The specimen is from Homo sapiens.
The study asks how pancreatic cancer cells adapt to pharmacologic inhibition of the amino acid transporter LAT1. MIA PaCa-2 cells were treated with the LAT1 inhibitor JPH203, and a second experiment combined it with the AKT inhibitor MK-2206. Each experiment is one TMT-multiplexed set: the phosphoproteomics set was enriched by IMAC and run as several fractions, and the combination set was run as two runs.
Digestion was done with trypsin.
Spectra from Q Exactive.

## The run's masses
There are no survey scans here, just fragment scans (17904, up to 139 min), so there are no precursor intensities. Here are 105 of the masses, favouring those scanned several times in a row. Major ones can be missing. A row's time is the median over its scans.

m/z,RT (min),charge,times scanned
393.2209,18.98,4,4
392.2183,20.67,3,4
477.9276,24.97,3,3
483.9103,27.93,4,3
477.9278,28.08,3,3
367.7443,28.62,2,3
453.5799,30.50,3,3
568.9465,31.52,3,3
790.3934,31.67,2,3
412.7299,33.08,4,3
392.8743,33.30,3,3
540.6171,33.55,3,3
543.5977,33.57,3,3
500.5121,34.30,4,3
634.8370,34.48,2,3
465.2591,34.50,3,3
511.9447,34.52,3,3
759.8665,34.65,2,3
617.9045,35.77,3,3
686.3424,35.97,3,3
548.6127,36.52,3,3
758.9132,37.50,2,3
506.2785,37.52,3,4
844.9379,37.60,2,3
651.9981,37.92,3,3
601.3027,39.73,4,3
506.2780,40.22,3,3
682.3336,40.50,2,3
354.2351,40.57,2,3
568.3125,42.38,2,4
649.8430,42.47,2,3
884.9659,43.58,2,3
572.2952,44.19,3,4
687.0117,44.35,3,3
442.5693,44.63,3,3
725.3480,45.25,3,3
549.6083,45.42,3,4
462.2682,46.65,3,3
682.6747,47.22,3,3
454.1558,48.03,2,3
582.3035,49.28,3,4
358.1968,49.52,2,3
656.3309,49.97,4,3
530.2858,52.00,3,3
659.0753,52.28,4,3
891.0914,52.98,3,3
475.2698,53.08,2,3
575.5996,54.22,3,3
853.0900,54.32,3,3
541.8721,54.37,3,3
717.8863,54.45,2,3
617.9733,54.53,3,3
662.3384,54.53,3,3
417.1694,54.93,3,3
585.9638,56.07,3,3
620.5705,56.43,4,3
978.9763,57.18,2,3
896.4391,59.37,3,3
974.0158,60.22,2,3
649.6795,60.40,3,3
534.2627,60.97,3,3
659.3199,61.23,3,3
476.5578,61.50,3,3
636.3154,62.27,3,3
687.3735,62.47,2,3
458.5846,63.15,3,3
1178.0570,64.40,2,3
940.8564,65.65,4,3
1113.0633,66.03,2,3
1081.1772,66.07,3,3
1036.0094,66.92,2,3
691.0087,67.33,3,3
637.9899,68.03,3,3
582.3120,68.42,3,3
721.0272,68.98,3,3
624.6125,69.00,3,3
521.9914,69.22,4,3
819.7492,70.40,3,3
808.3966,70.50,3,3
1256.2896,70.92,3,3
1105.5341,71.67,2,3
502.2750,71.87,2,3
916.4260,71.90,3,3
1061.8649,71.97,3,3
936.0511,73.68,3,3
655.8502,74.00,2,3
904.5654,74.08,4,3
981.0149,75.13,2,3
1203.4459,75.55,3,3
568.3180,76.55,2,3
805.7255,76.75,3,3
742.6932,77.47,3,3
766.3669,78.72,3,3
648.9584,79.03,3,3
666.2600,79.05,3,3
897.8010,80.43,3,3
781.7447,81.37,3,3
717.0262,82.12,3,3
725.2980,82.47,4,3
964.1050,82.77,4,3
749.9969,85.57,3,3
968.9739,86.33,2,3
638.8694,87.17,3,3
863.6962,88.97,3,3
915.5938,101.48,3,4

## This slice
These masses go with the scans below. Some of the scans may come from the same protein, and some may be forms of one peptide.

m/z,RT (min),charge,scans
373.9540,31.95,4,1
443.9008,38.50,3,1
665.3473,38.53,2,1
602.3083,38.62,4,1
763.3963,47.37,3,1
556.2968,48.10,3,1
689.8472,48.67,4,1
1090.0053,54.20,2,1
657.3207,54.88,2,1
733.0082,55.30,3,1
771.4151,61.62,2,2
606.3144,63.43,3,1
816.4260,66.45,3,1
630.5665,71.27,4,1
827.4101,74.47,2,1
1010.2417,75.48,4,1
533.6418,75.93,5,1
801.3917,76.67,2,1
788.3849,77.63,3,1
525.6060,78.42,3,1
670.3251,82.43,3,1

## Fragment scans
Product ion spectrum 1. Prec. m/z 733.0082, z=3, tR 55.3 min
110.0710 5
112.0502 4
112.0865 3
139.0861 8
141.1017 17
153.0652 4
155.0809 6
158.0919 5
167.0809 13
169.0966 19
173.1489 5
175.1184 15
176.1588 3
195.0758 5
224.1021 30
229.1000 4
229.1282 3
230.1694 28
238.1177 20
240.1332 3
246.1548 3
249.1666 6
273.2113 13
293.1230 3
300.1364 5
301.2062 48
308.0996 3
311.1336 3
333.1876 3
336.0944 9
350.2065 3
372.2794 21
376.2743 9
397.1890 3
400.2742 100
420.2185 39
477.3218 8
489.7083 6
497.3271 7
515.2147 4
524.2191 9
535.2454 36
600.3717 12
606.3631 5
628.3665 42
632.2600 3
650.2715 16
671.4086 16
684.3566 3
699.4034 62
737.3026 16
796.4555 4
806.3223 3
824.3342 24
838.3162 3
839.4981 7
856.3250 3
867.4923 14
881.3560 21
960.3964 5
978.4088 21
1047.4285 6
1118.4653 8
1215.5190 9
Identified fragments: 175.1184 y1 | 246.1548 y2 | 333.1876 y3 | 420.2185 y4 | 535.2454 y5 | 650.2715 y6 | 737.3026 y7 | 301.2062 b1 | 400.2742 b2 | 497.3271 b3 | 158.0919 y1-NH3 | 229.1282 y2-NH3 | 632.2600 y6-H2O | 806.3223 y8-H3PO4 | 960.3964 y10-H3PO4 | 1047.4285 y11-H3PO4 | 524.2191 y11-H3PO4²⁺ | 1118.4653 y12-H3PO4 | 1215.5190 y13-H3PO4 | 273.2113 a1 | 372.2794 a2 | 141.1017 int. AP-CO | 155.0809 int. PG | 169.0966 int. AP | 240.1332 int. APA | 112.0865 imm(R-NH3) | 230.1694 cleaved tag
Matches:
1. [+229.1629]-AVPM[+15.9949]APAPASPGS[+79.9663]SN[+0.9840]DSSAR picked at isotope +1, 0.85

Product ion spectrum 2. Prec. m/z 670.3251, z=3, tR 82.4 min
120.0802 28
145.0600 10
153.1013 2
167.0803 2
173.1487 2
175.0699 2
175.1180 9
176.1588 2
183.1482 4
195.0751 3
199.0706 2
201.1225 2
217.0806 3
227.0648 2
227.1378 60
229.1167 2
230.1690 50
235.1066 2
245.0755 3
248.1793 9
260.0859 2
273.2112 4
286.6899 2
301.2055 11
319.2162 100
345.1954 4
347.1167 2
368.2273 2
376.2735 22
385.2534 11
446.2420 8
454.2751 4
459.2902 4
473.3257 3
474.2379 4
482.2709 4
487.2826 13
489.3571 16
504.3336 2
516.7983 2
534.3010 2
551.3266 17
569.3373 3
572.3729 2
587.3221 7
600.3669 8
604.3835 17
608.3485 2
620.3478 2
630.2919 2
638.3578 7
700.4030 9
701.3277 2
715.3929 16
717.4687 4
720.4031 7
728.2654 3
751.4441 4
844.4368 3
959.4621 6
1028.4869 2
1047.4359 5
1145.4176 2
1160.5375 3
Identified fragments: 175.1180 y1 | 385.2534 y3 | 301.2055 b1 | 487.2826 b2 | 600.3669 b3 | 715.3929 b4 | 844.4368 b5 | 959.4621 b6 | 1160.5375 b8 | 368.2273 y3-NH3 | 454.2751 y4-H3PO4 | 551.3266 y5-H3PO4 | 638.3578 y6-H3PO4 | 751.4441 y7-H3PO4 | 1028.4869 b7-H2O | 273.2112 a1 | 459.2902 a2 | 572.3729 a3 | 230.1690 cleaved tag
Matches:
1. [+229.1629]-AWLDEDSNLSPS[+79.9663]PLR, 0.50
2. [+229.1629]-AWLDEDSNLS[+79.9663]PSPLR, 0.50

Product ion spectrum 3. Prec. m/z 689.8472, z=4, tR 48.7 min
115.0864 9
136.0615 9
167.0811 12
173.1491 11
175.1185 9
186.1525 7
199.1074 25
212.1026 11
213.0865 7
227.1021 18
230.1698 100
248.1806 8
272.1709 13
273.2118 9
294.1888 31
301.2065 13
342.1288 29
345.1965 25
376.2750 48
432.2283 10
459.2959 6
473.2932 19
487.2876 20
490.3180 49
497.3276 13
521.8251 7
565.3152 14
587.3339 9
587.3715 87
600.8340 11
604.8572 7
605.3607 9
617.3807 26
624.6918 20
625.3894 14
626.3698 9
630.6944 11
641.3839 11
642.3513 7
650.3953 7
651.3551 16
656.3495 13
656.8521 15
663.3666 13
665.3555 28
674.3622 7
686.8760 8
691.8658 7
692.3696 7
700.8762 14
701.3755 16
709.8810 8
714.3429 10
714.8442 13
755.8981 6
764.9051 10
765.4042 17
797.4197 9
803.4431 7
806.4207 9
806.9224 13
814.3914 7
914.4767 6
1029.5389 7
Identified fragments: 376.2750 y1 | 490.3180 y2 | 587.3715 y3 | 294.1888 y3²⁺ | 803.4431 y5 | 1029.5389 y7 | 345.1965 b1 | 432.2283 b2 | 487.2876 b5²⁺ | 714.3429 b9²⁺ | 473.2932 y2-NH3 | 914.4767 y6-H2O | 565.3152 b7-H3PO4²⁺ | 600.8340 b8-H3PO4²⁺ | 700.8762 b10-H3PO4²⁺ | 764.9051 b11-H3PO4²⁺ | 342.1288 int. PED | 230.1698 cleaved tag | 701.3755 b10-H3PO4²⁺ iso1 | 714.8442 b9²⁺ iso1 | 765.4042 b11-H3PO4²⁺ iso1
Matches:
1. [+229.1629]-DSPSK[+229.1629]SS[+79.9663]AEAQTPEDTPNK[+229.1629], 0.55
2. [+229.1629]-DSPSK[+229.1629]S[+79.9663]SAEAQTPEDTPNK[+229.1629], 0.40

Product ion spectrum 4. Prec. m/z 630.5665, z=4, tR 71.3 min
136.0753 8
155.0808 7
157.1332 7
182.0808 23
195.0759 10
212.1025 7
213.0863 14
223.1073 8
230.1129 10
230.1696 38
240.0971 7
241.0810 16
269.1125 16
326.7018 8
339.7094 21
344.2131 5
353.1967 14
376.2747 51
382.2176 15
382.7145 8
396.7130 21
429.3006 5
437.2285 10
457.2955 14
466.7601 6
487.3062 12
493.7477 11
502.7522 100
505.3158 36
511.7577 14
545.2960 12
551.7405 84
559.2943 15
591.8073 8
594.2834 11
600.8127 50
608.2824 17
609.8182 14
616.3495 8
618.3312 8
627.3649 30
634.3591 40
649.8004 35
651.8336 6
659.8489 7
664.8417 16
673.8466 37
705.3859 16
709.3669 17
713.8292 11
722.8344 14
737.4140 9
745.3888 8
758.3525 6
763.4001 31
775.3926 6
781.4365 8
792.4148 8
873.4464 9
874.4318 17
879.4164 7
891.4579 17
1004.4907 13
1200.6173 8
Identified fragments: 376.2747 y1 | 505.3158 y2 | 634.3591 y3 | 763.4001 y4 | 891.4579 y5 | 551.7405 b7²⁺ | 608.2824 b8²⁺ | 722.8344 b10²⁺ | 758.3525 b11²⁺ | 487.3062 y2-H2O | 616.3495 y3-H2O | 745.3888 y4-H2O | 873.4464 y5-H2O | 874.4318 y5-NH3 | 437.2285 y5-H2O²⁺ | 705.3859 b4-H3PO4 | 353.1967 b4-H3PO4²⁺ | 792.4148 b5-H3PO4 | 396.7130 b5-H3PO4²⁺ | 1004.4907 b7-H3PO4 | 502.7522 b7-H3PO4²⁺ | 559.2943 b8-H3PO4²⁺ | 609.8182 b9-H3PO4²⁺ | 649.8004 b9-H2O²⁺ | 673.8466 b10-H3PO4²⁺ | 713.8292 b10-H2O²⁺ | 709.3669 b11-H3PO4²⁺ | 212.1025 int. TQ-H2O | 213.0863 int. PD | 230.1129 int. TQ | 136.0753 imm(Y) | 230.1696 cleaved tag
Matches:
1. [+229.1629]-RSYS[+79.9663]SPDITQAIQEEEK[+229.1629], 0.70
2. [+229.1629]-RS[+79.9663]YSSPDITQAIQEEEK[+229.1629], 0.15
3. [+229.1629]-RSYSS[+79.9663]PDITQAIQEEEK[+229.1629], 0.15

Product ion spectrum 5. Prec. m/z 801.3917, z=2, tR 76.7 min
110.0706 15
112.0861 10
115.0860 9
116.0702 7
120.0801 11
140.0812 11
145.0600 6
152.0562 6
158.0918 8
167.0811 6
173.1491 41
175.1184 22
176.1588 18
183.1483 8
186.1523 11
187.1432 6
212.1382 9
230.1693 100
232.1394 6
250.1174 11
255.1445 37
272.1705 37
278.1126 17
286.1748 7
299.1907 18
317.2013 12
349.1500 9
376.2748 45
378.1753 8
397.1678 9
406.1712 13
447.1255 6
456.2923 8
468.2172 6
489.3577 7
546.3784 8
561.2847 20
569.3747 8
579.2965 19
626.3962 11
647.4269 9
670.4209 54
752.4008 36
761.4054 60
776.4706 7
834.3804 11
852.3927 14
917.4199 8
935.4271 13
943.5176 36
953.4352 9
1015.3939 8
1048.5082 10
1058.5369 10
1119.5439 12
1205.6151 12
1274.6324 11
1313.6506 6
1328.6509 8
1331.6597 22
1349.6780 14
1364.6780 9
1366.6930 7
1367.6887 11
Identified fragments: 175.1184 y1 | 272.1705 y2 | 456.2923 y4 | 569.3747 y5 | 670.4209 y6 | 943.5176 y9 | 1058.5369 y10 | 1205.6151 y11 | 397.1678 b1 | 158.0918 y1-NH3 | 255.1445 y2-NH3 | 561.2847 b3-H3PO4 | 834.3804 b6-H3PO4 | 935.4271 b7-H3PO4 | 1015.3939 b7-H2O | 1048.5082 b8-H3PO4 | 1119.5439 b9-H3PO4 | 752.4008 parent-H3PO4²⁺ | 286.1748 int. TLA | 112.0861 imm(R-NH3) | 120.0801 imm(F) | 230.1693 cleaved tag
Matches:
1. [+229.1629]-S[+79.9663]FDASDTLALPR, 0.99

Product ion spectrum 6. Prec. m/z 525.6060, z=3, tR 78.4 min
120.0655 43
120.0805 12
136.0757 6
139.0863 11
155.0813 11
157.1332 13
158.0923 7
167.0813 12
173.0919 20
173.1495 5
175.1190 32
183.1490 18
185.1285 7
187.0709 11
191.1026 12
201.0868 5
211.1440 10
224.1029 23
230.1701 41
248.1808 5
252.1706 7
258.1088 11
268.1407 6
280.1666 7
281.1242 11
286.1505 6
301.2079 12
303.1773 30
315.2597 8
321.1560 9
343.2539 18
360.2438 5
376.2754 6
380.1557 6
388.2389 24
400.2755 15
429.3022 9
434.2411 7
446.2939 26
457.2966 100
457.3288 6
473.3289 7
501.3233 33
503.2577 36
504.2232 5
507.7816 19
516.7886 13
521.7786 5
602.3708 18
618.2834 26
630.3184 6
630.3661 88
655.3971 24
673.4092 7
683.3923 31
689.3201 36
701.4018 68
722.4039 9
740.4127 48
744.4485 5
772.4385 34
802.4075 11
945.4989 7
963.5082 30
Identified fragments: 120.0655 y1 | 191.1026 y2 | 343.2539 b1 | 400.2755 b2 | 457.2966 b3 | 683.3923 b5 | 740.4127 b6 | 173.0919 y2-H2O | 722.4039 b6-H2O | 963.5082 b9-H3PO4 | 315.2597 a1 | 429.3022 a3 | 655.3971 a5 | 230.1701 cleaved tag
Matches:
1. [+229.1629]-LGGPEGPGS[+79.9663]PLLAT, 0.99
Further peaks fit a co-eluting peptide: [+229.1629]-ASLEAAIADAEQR (3+, m/z 525.28): 175.1190 y1 | 303.1773 y2 | 388.2389 b2 | 501.3233 b3 | 503.2577 y4 | 618.2834 y5 | 630.3661 b4 | 689.3201 y6 | 701.4018 b5 | 772.4385 b6 | 802.4075 y7

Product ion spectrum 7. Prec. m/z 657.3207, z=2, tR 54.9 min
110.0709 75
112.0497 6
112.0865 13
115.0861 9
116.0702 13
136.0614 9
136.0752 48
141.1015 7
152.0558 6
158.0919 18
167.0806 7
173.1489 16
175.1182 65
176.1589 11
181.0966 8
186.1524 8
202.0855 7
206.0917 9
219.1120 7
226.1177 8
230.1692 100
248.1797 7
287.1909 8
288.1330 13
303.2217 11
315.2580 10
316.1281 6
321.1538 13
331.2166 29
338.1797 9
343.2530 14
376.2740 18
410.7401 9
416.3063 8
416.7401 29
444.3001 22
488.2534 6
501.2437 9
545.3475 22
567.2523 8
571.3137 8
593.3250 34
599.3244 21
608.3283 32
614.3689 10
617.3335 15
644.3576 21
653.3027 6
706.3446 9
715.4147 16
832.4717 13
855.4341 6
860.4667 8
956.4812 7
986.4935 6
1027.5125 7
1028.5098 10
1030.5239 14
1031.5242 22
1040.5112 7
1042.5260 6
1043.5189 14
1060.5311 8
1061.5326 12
Identified fragments: 175.1182 y1 | 338.1797 y2 | 501.2437 y3 | 331.2166 b1 | 444.3001 b2 | 545.3475 b3 | 158.0919 y1-NH3 | 321.1538 y2-NH3 | 614.3689 b4-H3PO4 | 715.4147 b5-H3PO4 | 303.2217 a1 | 416.3063 a2 | 608.3283 parent-H3PO4²⁺ | 112.0865 imm(R-NH3) | 136.0752 imm(Y) | 230.1692 cleaved tag
Matches:
1. [+229.1629]-TITS[+79.9663]TYYR, 0.70
2. [+229.1629]-TITST[+79.9663]YYR, 0.25

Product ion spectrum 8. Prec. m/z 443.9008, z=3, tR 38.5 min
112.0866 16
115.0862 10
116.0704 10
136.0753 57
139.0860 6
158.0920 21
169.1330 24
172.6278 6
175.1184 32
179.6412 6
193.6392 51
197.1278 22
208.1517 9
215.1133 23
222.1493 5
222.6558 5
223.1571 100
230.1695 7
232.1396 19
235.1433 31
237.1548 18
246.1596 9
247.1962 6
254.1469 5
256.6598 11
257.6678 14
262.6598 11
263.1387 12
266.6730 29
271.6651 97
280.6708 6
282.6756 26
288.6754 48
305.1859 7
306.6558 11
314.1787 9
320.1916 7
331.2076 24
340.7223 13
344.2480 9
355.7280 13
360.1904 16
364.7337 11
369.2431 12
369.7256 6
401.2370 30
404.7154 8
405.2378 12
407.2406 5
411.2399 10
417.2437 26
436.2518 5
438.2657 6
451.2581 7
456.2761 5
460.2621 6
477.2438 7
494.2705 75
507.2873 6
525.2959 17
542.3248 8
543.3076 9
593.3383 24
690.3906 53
Identified fragments: 175.1184 y1 | 232.1396 y2 | 331.2076 y3 | 494.2705 y4 | 593.3383 y5 | 690.3906 y6 | 193.6392 b1²⁺ | 237.1548 b2²⁺ | 158.0920 y1-NH3 | 215.1133 y2-NH3 | 314.1787 y3-NH3 | 477.2438 y4-NH3 | 456.2761 b2-NH3 | 542.3248 b3-H3PO4 | 271.6651 b3-H3PO4²⁺ | 320.1916 b4-H3PO4²⁺ | 369.7256 b5-H3PO4²⁺ | 451.2581 b6-H3PO4²⁺ | 411.2399 parent-H3PO4³⁺ | 169.1330 int. PV-CO | 197.1278 int. PV | 235.1433 int. VY-CO | 263.1387 int. VY | 360.1904 int. PVY | 112.0866 imm(R-NH3) | 136.0753 imm(Y) | 230.1695 cleaved tag
Matches:
1. [+229.1629]-RSS[+79.9663]PVYVGR, 0.98

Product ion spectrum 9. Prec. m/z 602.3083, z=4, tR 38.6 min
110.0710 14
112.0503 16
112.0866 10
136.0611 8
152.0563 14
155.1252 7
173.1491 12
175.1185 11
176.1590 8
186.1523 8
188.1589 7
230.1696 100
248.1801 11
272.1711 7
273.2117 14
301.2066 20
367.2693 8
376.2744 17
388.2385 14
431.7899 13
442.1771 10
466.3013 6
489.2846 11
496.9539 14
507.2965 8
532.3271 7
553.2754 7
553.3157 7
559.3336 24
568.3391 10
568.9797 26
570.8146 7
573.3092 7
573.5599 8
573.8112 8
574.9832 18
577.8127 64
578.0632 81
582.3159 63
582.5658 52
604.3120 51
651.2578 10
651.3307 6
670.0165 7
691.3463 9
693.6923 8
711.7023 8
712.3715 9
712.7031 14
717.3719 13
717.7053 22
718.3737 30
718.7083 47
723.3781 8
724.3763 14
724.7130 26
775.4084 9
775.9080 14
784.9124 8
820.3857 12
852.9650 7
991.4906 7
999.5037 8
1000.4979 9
Identified fragments: 376.2744 y1 | 367.2693 y2²⁺ | 431.7899 y3²⁺ | 568.3391 y6²⁺ | 301.2066 b1 | 388.2385 b2 | 489.2846 b3 | 604.3120 b4 | 466.3013 y4-H2O²⁺ | 559.3336 y6-H2O²⁺ | 852.9650 y11-H3PO4²⁺ | 273.2117 a1 | 577.8127 parent-H3PO4⁴⁺ | 112.0866 imm(R-NH3) | 230.1696 cleaved tag | 578.0632 parent-H3PO4⁴⁺ iso1
Matches:
1. [+229.1629]-ASTN[+0.9840]S[+79.9663]ETNRGESEK[+229.1629]K[+229.1629], 0.50
2. [+229.1629]-ASTNSETNRGES[+79.9663]EK[+229.1629]K[+229.1629] picked at isotope +1, 0.30
3. [+229.1629]-ASTNS[+79.9663]ETNRGESEK[+229.1629]K[+229.1629] picked at isotope +1, 0.05

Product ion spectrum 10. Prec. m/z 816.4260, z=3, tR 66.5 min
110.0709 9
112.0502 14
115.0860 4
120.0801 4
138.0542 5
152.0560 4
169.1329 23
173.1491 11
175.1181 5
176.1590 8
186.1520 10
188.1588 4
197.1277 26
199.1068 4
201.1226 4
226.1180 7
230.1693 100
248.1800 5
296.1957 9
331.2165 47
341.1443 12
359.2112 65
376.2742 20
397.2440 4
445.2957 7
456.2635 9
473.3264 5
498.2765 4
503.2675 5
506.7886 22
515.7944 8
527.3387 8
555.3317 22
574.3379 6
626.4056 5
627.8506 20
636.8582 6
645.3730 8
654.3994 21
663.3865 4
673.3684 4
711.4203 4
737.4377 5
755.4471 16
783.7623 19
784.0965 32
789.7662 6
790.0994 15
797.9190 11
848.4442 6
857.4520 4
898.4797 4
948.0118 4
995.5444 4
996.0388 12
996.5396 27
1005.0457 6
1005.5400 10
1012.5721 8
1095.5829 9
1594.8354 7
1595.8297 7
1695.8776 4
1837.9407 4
Identified fragments: 376.2742 y1 | 359.2112 b1 | 456.2635 b2 | 555.3317 b3 | 654.3994 b4 | 755.4471 b5 | 1095.5829 b8 | 445.2957 y2-H3PO4 | 574.3379 y3-H3PO4 | 645.3730 y4-H3PO4 | 1012.5721 y8-H3PO4 | 506.7886 y8-H3PO4²⁺ | 627.8506 y10-H3PO4²⁺ | 1594.8354 y13-H3PO4 | 797.9190 y13-H3PO4²⁺ | 1695.8776 y14-H3PO4 | 848.4442 y14-H3PO4²⁺ | 996.0388 y17-H3PO4²⁺ | 737.4377 b5-H2O | 331.2165 a1 | 527.3387 a3 | 626.4056 a4 | 783.7623 parent-H3PO4³⁺ | 169.1329 int. PV-CO | 197.1277 int. PV | 199.1068 int. TP | 201.1226 int. VT | 226.1180 int. PQ | 296.1957 int. PVV | 341.1443 int. PQD | 397.2440 int. PVVT | 230.1693 cleaved tag | 784.0965 parent-H3PO4³⁺ iso1 | 996.5396 y17-H3PO4²⁺ iso1 | 1595.8297 y13-H3PO4 iso1
Matches:
1. [+229.1629]-EPVVTPQDLEGPGRAES[+79.9663]K[+229.1629], 0.99

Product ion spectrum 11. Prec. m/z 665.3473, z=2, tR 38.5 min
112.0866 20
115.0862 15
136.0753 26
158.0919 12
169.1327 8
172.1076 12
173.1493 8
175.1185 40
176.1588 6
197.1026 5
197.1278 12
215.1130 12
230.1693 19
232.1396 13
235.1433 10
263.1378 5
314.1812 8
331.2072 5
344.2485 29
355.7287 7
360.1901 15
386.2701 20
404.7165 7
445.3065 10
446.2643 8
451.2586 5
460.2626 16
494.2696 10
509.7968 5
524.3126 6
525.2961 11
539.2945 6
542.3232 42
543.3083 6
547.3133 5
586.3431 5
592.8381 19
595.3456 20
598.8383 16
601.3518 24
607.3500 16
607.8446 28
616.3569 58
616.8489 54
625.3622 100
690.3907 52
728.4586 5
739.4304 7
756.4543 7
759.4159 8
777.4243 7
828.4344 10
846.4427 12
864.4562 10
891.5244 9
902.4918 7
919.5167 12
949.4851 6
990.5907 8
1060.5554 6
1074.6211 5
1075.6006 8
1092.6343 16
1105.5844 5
The same neutral mass as scan 8, at another charge and at about the same time. The peaks in common include scan 8's y1, y2, y3, y4 and y6.
Identified fragments: 175.1185 y1 | 232.1396 y2 | 331.2072 y3 | 494.2696 y4 | 690.3907 y6 | 386.2701 b1 | 158.0919 y1-NH3 | 215.1130 y2-NH3 | 314.1812 y3-NH3 | 759.4159 y7-H3PO4 | 846.4427 y8-H3PO4 | 542.3232 b3-H3PO4 | 451.2586 b6-H3PO4²⁺ | 445.3065 a2 | 616.3569 parent-H3PO4²⁺ | 360.1901 int. PVY | 112.0866 imm(R-NH3) | 136.0753 imm(Y) | 230.1693 cleaved tag
Matches:
1. [+229.1629]-RSS[+79.9663]PVYVGR, 0.85
2. [+229.1629]-RS[+79.9663]SPVYVGR, 0.10

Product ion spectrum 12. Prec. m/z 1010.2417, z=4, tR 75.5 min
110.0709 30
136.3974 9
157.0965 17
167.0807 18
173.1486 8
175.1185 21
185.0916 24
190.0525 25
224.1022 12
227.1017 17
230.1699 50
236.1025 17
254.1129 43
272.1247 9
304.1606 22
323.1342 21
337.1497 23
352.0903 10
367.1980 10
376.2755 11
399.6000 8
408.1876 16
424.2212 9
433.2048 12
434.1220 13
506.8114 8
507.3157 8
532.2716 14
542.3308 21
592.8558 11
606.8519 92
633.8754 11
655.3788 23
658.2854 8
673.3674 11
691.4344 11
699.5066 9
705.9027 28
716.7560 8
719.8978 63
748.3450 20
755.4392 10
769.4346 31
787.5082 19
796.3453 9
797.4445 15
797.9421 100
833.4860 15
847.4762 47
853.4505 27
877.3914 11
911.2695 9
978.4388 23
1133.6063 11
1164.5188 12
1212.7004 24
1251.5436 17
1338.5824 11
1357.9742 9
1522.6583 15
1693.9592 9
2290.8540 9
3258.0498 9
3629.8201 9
Identified fragments: 175.1185 y1 | 304.1606 y2 | 433.2048 y3 | 532.2716 y4 | 748.3450 y6 | 877.3914 y7 | 978.4388 y8 | 1164.5188 y9 | 1251.5436 y10 | 1338.5824 y11 | 1522.6583 y13 | 787.5082 b3 | 506.8114 b6²⁺ | 542.3308 b7²⁺ | 1212.7004 b8 | 606.8519 b8²⁺ | 655.3788 b9²⁺ | 719.8978 b10²⁺ | 769.4346 b11²⁺ | 797.9421 b12²⁺ | 1693.9592 b13 | 847.4762 b13²⁺ | 796.3453 y14-H3PO4²⁺ | 157.0965 int. VG | 167.0807 int. PS-H2O | 185.0916 int. PS | 227.1017 int. EP | 254.1129 int. AAE-H2O | 272.1247 int. AAE | 352.0903 int. PSS[+79.9663] | 230.1699 cleaved tag | 507.3157 b6²⁺ iso1
Matches:
1. [+229.1629]-EAK[+229.1629]PGAAEPEVGVPSSLSPSS[+79.9663]PSSSWTETDVEER, 0.80
2. [+229.1629]-EAK[+229.1629]PGAAEPEVGVPSSLS[+79.9663]PSSPSSSWTETDVEER, 0.10

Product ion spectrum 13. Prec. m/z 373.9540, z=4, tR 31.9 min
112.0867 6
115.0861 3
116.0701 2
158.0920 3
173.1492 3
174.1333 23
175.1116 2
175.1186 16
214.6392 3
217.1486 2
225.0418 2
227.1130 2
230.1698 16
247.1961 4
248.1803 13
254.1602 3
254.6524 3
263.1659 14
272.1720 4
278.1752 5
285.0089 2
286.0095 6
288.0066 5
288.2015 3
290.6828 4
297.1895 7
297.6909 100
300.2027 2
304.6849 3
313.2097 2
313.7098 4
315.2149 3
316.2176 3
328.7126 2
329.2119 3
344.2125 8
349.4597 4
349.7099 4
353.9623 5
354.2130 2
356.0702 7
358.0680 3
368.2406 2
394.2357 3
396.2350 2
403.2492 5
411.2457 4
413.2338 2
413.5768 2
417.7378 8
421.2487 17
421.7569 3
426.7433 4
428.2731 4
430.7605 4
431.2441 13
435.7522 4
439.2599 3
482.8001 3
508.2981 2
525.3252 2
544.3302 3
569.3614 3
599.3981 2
Identified fragments: 175.1186 y1 | 428.2731 y3 | 214.6392 y3²⁺ | 525.3252 y4 | 263.1659 y4²⁺ | 344.2125 b1 | 431.2441 b2 | 544.3302 b3 | 394.2357 b5²⁺ | 158.0920 y1-NH3 | 313.2097 y2-H2O | 411.2457 y3-NH3 | 508.2981 y4-NH3 | 254.6524 y4-NH3²⁺ | 304.6849 y5-H3PO4²⁺ | 413.2338 b2-H2O | 435.7522 b6-H3PO4²⁺ | 316.2176 a1 | 403.2492 a2 | 349.4597 parent-H3PO4⁴⁺ | 112.0867 imm(R-NH3) | 230.1698 cleaved tag | 349.7099 parent-H3PO4⁴⁺ iso1
Matches:
1. [+229.1629]-NSISRT[+79.9663]PPRR, 0.98

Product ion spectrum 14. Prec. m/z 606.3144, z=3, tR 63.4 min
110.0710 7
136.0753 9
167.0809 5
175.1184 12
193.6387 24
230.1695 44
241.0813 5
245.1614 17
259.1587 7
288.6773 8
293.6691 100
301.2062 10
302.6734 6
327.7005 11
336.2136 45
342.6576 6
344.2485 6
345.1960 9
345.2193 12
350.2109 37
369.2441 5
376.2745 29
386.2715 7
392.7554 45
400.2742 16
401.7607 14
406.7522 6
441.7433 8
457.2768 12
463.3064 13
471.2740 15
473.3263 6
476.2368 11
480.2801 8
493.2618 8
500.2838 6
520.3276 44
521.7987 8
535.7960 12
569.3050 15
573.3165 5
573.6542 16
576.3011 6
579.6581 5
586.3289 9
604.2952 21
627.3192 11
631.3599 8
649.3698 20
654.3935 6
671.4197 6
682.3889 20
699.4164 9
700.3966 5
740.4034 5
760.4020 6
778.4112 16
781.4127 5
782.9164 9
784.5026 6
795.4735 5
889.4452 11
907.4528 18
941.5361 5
Identified fragments: 376.2745 y1 | 463.3064 y2 | 520.3276 y3 | 649.3698 y4 | 778.4112 y5 | 907.4528 y6 | 386.2715 b1 | 193.6387 b1²⁺ | 259.1587 b2²⁺ | 342.6576 b3²⁺ | 631.3599 y4-H2O | 760.4020 y5-H2O | 889.4452 y6-H2O | 500.2838 b2-NH3 | 586.3289 b3-H3PO4 | 293.6691 b3-H3PO4²⁺ | 699.4164 b4-H3PO4 | 350.2109 b4-H3PO4²⁺ | 406.7522 b5-H3PO4²⁺ | 941.5361 b6-H3PO4 | 471.2740 b6-H3PO4²⁺ | 535.7960 b7-H3PO4²⁺ | 573.6542 parent-H3PO4³⁺ | 230.1695 cleaved tag
Matches:
1. [+229.1629]-RMS[+79.9663]LIEEEGSK[+229.1629], 0.99

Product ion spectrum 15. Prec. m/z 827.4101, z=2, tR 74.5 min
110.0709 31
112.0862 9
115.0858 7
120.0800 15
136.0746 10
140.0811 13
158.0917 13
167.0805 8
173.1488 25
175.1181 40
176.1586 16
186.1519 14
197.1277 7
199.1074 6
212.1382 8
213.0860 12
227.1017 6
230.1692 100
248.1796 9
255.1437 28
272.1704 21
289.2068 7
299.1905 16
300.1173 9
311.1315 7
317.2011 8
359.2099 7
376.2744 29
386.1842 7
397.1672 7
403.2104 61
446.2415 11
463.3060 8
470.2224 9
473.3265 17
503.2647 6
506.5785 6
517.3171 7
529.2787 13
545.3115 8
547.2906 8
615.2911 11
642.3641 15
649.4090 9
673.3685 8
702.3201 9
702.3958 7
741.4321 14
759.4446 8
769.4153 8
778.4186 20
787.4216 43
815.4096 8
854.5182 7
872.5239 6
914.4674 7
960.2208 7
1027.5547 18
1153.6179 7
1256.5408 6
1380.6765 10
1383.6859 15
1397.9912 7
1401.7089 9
Identified fragments: 175.1181 y1 | 272.1704 y2 | 403.2104 y3 | 615.2911 y5 | 702.3201 y6 | 815.4096 y7 | 914.4674 y8 | 1027.5547 y9 | 397.1672 b1 | 158.0917 y1-NH3 | 255.1437 y2-NH3 | 386.1842 y3-NH3 | 529.2787 b3-H3PO4 | 642.3641 b4-H3PO4 | 741.4321 b5-H3PO4 | 854.5182 b6-H3PO4 | 1153.6179 b9-H3PO4 | 470.2224 a2 | 778.4186 parent-H3PO4²⁺ | 300.1173 int. SPD | 112.0862 imm(R-NH3) | 230.1692 cleaved tag
Matches:
1. [+229.1629]-S[+79.9663]TELVLSPDMPR, 0.80
2. [+229.1629]-ST[+79.9663]ELVLSPDMPR, 0.15

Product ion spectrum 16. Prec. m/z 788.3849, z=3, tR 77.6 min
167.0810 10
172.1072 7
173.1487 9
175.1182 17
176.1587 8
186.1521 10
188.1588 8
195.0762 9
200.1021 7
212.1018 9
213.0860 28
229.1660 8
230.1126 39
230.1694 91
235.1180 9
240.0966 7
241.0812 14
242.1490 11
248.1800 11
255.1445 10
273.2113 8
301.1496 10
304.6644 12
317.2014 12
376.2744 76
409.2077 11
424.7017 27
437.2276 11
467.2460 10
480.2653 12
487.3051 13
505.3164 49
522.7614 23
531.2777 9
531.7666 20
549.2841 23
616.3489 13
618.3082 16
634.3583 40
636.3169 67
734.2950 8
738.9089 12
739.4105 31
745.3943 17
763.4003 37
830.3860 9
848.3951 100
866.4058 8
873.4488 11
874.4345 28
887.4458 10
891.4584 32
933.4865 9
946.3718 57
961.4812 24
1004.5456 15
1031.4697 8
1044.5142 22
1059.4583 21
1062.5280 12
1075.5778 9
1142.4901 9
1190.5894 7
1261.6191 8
Identified fragments: 376.2744 y1 | 505.3164 y2 | 634.3583 y3 | 763.4003 y4 | 891.4584 y5 | 1004.5456 y6 | 1075.5778 y7 | 317.2014 b1 | 480.2653 b2 | 734.2950 b4 | 946.3718 b6 | 1059.4583 b7 | 487.3051 y2-H2O | 616.3489 y3-H2O | 745.3943 y4-H2O | 873.4488 y5-H2O | 874.4345 y5-NH3 | 437.2276 y5-H2O²⁺ | 549.2841 b3-H3PO4 | 636.3169 b4-H3PO4 | 848.3951 b6-H3PO4 | 961.4812 b7-H3PO4 | 1062.5280 b8-H3PO4 | 1142.4901 b8-H2O | 1190.5894 b9-H3PO4 | 1261.6191 b10-H3PO4 | 172.1072 int. QA-CO | 200.1021 int. QA | 212.1018 int. TQ-H2O | 213.0860 int. PD | 230.1126 int. TQ | 242.1490 int. IQ | 301.1496 int. TQA | 230.1694 cleaved tag
Matches:
1. [+229.1629]-SYS[+79.9663]SPDITQAIQEEEK[+229.1629], 0.65
2. [+229.1629]-SYSS[+79.9663]PDITQAIQEEEK[+229.1629], 0.35

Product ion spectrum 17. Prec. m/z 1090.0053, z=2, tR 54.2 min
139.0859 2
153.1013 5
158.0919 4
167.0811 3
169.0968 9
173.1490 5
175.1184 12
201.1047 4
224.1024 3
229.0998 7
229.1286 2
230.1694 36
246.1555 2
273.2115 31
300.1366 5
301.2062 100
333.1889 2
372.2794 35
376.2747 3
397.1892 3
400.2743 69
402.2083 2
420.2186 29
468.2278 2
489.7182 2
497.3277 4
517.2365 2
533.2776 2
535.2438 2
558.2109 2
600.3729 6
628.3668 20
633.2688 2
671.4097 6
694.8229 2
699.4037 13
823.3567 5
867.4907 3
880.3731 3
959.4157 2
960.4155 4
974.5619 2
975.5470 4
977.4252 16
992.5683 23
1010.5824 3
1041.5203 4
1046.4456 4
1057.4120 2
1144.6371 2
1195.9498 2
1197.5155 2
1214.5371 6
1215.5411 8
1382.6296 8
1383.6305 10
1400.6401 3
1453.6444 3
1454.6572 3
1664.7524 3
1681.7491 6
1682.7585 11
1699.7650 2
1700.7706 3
Identified fragments: 175.1184 y1 | 246.1555 y2 | 333.1889 y3 | 420.2186 y4 | 535.2438 y5 | 823.3567 y8 | 880.3731 y9 | 977.4252 y10 | 301.2062 b1 | 400.2743 b2 | 497.3277 b3 | 628.3668 b4 | 699.4037 b5 | 867.4907 b7 | 158.0919 y1-NH3 | 229.1286 y2-NH3 | 402.2083 y4-H2O | 517.2365 y5-H2O | 959.4157 y10-H2O | 1046.4456 y11-H3PO4 | 1214.5371 y13-H3PO4 | 1382.6296 y15-H3PO4 | 1681.7491 y18-H3PO4 | 273.2115 a1 | 372.2794 a2 | 600.3729 a4 | 671.4097 a5 | 169.0968 int. AP | 201.1047 int. PM-CO | 229.0998 int. PM | 300.1366 int. PMA | 397.1892 int. PMAP | 468.2278 int. PMAPA | 558.2109 int. PGSSND | 230.1694 cleaved tag | 1215.5411 y13-H3PO4 iso1 | 1383.6305 y15-H3PO4 iso1 | 1682.7585 y18-H3PO4 iso1
Matches:
1. [+229.1629]-AVPMAPAPAS[+79.9663]PGSSNDSSAR, 0.99

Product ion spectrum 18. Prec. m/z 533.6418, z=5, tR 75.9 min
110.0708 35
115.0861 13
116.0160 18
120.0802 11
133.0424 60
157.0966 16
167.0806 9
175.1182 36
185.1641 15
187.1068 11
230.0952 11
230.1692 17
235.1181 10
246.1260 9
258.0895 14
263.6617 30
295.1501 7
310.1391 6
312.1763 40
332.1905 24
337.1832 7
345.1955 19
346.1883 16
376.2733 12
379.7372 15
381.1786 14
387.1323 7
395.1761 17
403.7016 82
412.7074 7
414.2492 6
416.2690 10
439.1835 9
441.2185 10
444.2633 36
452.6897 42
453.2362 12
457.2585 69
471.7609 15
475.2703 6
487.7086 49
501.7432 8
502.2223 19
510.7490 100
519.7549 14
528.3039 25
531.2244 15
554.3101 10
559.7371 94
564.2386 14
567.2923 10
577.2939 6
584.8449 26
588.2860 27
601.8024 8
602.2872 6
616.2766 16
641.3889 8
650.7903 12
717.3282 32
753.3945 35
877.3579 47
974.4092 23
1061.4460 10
Identified fragments: 175.1182 y1 | 312.1763 y2 | 441.2185 y3 | 588.2860 y4 | 717.3282 y5 | 877.3579 y6 | 439.1835 y6²⁺ | 974.4092 y7 | 487.7086 y7²⁺ | 1061.4460 y8 | 531.2244 y8²⁺ | 395.1761 b5²⁺ | 452.6897 b6²⁺ | 502.2223 b7²⁺ | 559.7371 b8²⁺ | 616.2766 b9²⁺ | 295.1501 y2-NH3 | 457.2585 b3-H3PO4 | 554.3101 b4-H3PO4 | 346.1883 b5-H3PO4²⁺ | 403.7016 b6-H3PO4²⁺ | 453.2362 b7-H3PO4²⁺ | 510.7490 b8-H3PO4²⁺ | 567.2923 b9-H3PO4²⁺ | 187.1068 int. VS | 230.0952 int. PC[+57.0215]-CO | 235.1181 int. PH | 258.0895 int. PC[+57.0215] | 387.1323 int. PC[+57.0215]E | 564.2386 int. PHDVD | 110.0708 imm(H) | 120.0802 imm(F) | 133.0424 imm(C(cam)) | 230.1692 cleaved tag
Matches:
1. [+229.1629]-SAS[+79.9663]PHDVDLC[+57.0215]LVSPC[+57.0215]EFEHR, 0.65
2. [+229.1629]-S[+79.9663]ASPHDVDLC[+57.0215]LVSPC[+57.0215]EFEHR, 0.30

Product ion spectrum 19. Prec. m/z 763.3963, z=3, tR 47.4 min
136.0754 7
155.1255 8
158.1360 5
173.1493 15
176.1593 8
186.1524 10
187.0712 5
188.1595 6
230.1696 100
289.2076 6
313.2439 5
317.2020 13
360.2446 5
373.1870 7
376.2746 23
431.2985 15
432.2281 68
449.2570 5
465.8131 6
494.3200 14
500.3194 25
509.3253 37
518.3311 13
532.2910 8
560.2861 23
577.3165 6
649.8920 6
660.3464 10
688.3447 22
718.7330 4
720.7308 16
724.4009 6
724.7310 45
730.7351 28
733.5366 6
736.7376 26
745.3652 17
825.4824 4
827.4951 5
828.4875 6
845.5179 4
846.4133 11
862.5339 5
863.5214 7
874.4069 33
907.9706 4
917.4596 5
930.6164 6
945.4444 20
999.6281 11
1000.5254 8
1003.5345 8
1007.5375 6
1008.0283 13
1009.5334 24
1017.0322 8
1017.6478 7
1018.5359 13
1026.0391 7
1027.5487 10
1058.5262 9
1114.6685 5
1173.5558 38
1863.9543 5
Identified fragments: 376.2746 y1 | 733.5366 y2 | 431.2985 y3²⁺ | 317.2020 b1 | 432.2281 b2 | 560.2861 b3 | 688.3447 b4 | 745.3652 b5 | 874.4069 b6 | 945.4444 b7 | 1058.5262 b8 | 1173.5558 b9 | 930.6164 y4-H3PO4 | 465.8131 y4-H3PO4²⁺ | 1017.6478 y5-H3PO4 | 509.3253 y5-H3PO4²⁺ | 907.9706 b13-H3PO4²⁺ | 289.2076 a1 | 532.2910 a3 | 660.3464 a4 | 846.4133 a6 | 730.7351 parent-H3PO4³⁺ | 187.0712 int. GE | 230.1696 cleaved tag
Matches:
1. [+229.1629]-SDQQGEALDSS[+79.9663]QK[+229.1629]K[+229.1629], 0.98

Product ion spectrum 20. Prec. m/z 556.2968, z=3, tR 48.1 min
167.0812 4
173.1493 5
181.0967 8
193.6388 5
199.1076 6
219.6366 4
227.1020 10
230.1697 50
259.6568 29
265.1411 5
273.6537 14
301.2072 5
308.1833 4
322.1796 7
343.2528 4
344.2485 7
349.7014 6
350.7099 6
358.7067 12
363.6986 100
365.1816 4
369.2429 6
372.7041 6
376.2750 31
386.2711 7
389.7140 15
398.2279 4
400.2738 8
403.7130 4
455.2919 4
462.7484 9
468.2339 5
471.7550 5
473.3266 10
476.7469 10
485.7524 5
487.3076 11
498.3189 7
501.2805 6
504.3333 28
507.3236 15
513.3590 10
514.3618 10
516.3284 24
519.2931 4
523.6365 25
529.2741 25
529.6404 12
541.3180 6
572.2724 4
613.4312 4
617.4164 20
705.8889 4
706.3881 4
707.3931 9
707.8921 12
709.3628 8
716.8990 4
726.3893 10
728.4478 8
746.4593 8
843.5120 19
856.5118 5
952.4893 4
Identified fragments: 376.2750 y1 | 504.3333 y2 | 617.4164 y3 | 746.4593 y4 | 843.5120 y5 | 386.2711 b1 | 193.6388 b1²⁺ | 273.6537 b2²⁺ | 322.1796 b3²⁺ | 487.3076 y2-NH3 | 728.4478 y4-H2O | 529.2741 b2-NH3 | 265.1411 b2-NH3²⁺ | 726.3893 b4-H3PO4 | 363.6986 b4-H3PO4²⁺ | 952.4893 b6-H3PO4 | 476.7469 b6-H3PO4²⁺ | 523.6365 parent-H3PO4³⁺ | 199.1076 int. PE-CO | 227.1020 int. PE | 230.1697 cleaved tag
Matches:
1. [+229.1629]-RC[+57.0215]PT[+79.9663]PEIQK[+229.1629], 0.99

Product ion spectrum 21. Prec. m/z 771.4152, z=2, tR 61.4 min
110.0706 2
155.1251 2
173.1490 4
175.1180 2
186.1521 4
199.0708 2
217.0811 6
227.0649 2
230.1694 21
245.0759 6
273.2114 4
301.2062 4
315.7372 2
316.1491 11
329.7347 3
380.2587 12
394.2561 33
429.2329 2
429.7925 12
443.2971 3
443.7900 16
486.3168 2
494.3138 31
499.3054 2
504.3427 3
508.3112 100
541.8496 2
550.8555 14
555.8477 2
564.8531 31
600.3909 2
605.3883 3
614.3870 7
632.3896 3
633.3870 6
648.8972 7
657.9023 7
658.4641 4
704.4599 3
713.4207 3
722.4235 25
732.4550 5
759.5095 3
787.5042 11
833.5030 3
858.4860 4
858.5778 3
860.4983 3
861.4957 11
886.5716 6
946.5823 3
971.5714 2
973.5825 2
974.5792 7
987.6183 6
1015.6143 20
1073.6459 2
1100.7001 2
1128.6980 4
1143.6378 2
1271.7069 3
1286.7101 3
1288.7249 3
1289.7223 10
Identified fragments: 301.2062 b1 | 658.4641 b2 | 787.5042 b3 | 886.5716 b4 | 443.7900 b4²⁺ | 1015.6143 b5 | 508.3112 b5²⁺ | 1128.6980 b6 | 564.8531 b6²⁺ | 614.3870 b7²⁺ | 217.0811 y2-H3PO4 | 316.1491 y3-H3PO4 | 429.2329 y4-H3PO4 | 1143.6378 y8-H3PO4 | 499.3054 b5-H2O²⁺ | 555.8477 b6-H2O²⁺ | 648.8972 b8-H3PO4²⁺ | 273.2114 a1 | 759.5095 a3 | 858.5778 a4 | 987.6183 a5 | 1100.7001 a6 | 722.4235 parent-H3PO4²⁺ | 230.1694 cleaved tag
Matches:
1. [+229.1629]-AK[+229.1629]EVELVS[+79.9663]E, 0.99

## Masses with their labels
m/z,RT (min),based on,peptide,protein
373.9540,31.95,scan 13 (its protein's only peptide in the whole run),[+229.1629]-NSISRT[+79.9663]PPRR,KATNB1 (rests on one peptide)
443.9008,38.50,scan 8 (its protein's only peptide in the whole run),[+229.1629]-RSS[+79.9663]PVYVGR,TGM2 (rests on one peptide)
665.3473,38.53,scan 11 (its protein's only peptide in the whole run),[+229.1629]-RSS[+79.9663]PVYVGR (site uncertain),TGM2 (rests on one peptide)
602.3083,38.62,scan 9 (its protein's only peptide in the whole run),[+229.1629]-ASTN[+0.9840]S[+79.9663]ETNRGESEK[+229.1629]K[+229.1629] (modification uncertain),MBP (rests on one peptide)
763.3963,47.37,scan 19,[+229.1629]-SDQQGEALDSS[+79.9663]QK[+229.1629]K[+229.1629],LRRFIP1
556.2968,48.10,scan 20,[+229.1629]-RC[+57.0215]PT[+79.9663]PEIQK[+229.1629],USP8
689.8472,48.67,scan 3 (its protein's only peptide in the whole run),[+229.1629]-DSPSK[+229.1629]SS[+79.9663]AEAQTPEDTPNK[+229.1629] (site uncertain),TGOLN2 (rests on one peptide)
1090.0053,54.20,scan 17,[+229.1629]-AVPMAPAPAS[+79.9663]PGSSNDSSAR,MAP1S
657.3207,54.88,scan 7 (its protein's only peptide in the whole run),[+229.1629]-TITS[+79.9663]TYYR (site uncertain),RAB35 (rests on one peptide)
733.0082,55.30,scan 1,[+229.1629]-AVPM[+15.9949]APAPASPGS[+79.9663]SN[+0.9840]DSSAR picked at isotope +1,MAP1S
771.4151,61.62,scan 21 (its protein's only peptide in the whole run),[+229.1629]-AK[+229.1629]EVELVS[+79.9663]E,DKC1 (rests on one peptide)
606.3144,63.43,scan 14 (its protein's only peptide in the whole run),[+229.1629]-RMS[+79.9663]LIEEEGSK[+229.1629],PYGL (rests on one peptide)
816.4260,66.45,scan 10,[+229.1629]-EPVVTPQDLEGPGRAES[+79.9663]K[+229.1629],MAP1S
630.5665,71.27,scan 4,[+229.1629]-RSYS[+79.9663]SPDITQAIQEEEK[+229.1629] (site uncertain),USP8
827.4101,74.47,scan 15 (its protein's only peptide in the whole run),[+229.1629]-S[+79.9663]TELVLSPDMPR (site uncertain),RB1CC1 (rests on one peptide)
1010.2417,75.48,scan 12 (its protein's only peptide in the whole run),[+229.1629]-EAK[+229.1629]PGAAEPEVGVPSSLSPSS[+79.9663]PSSSWTETDVEER (site uncertain),PDE12 (rests on one peptide)
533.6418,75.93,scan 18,[+229.1629]-SAS[+79.9663]PHDVDLC[+57.0215]LVSPC[+57.0215]EFEHR (site uncertain),MAP1S
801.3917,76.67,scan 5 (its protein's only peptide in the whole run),[+229.1629]-S[+79.9663]FDASDTLALPR,MIIP (rests on one peptide)
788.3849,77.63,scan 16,[+229.1629]-SYS[+79.9663]SPDITQAIQEEEK[+229.1629] (site uncertain),USP8
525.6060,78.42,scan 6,[+229.1629]-LGGPEGPGS[+79.9663]PLLAT,INO80B
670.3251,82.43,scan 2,[+229.1629]-AWLDEDSNLSPS[+79.9663]PLR (site uncertain),INO80B

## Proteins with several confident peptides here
- Scans 1, 10, 17 and 18: 3 peptides of Microtubule-associated protein 1S (MAP1S, Q66K74). These scans cover residues 456-473, 729-748 and 750-769 of its 1059 residues.
- Scans 2 and 6: 2 peptides of INO80 complex subunit B (INO80B, Q9C086). These scans cover residues 121-135 and 343-356 of its 356 residues.
- Scans 4, 16 and 20: 3 peptides of Ubiquitin carboxyl-terminal hydrolase 8 (USP8, P40818). These scans cover residues 574-582 and 715-731 of its 1118 residues.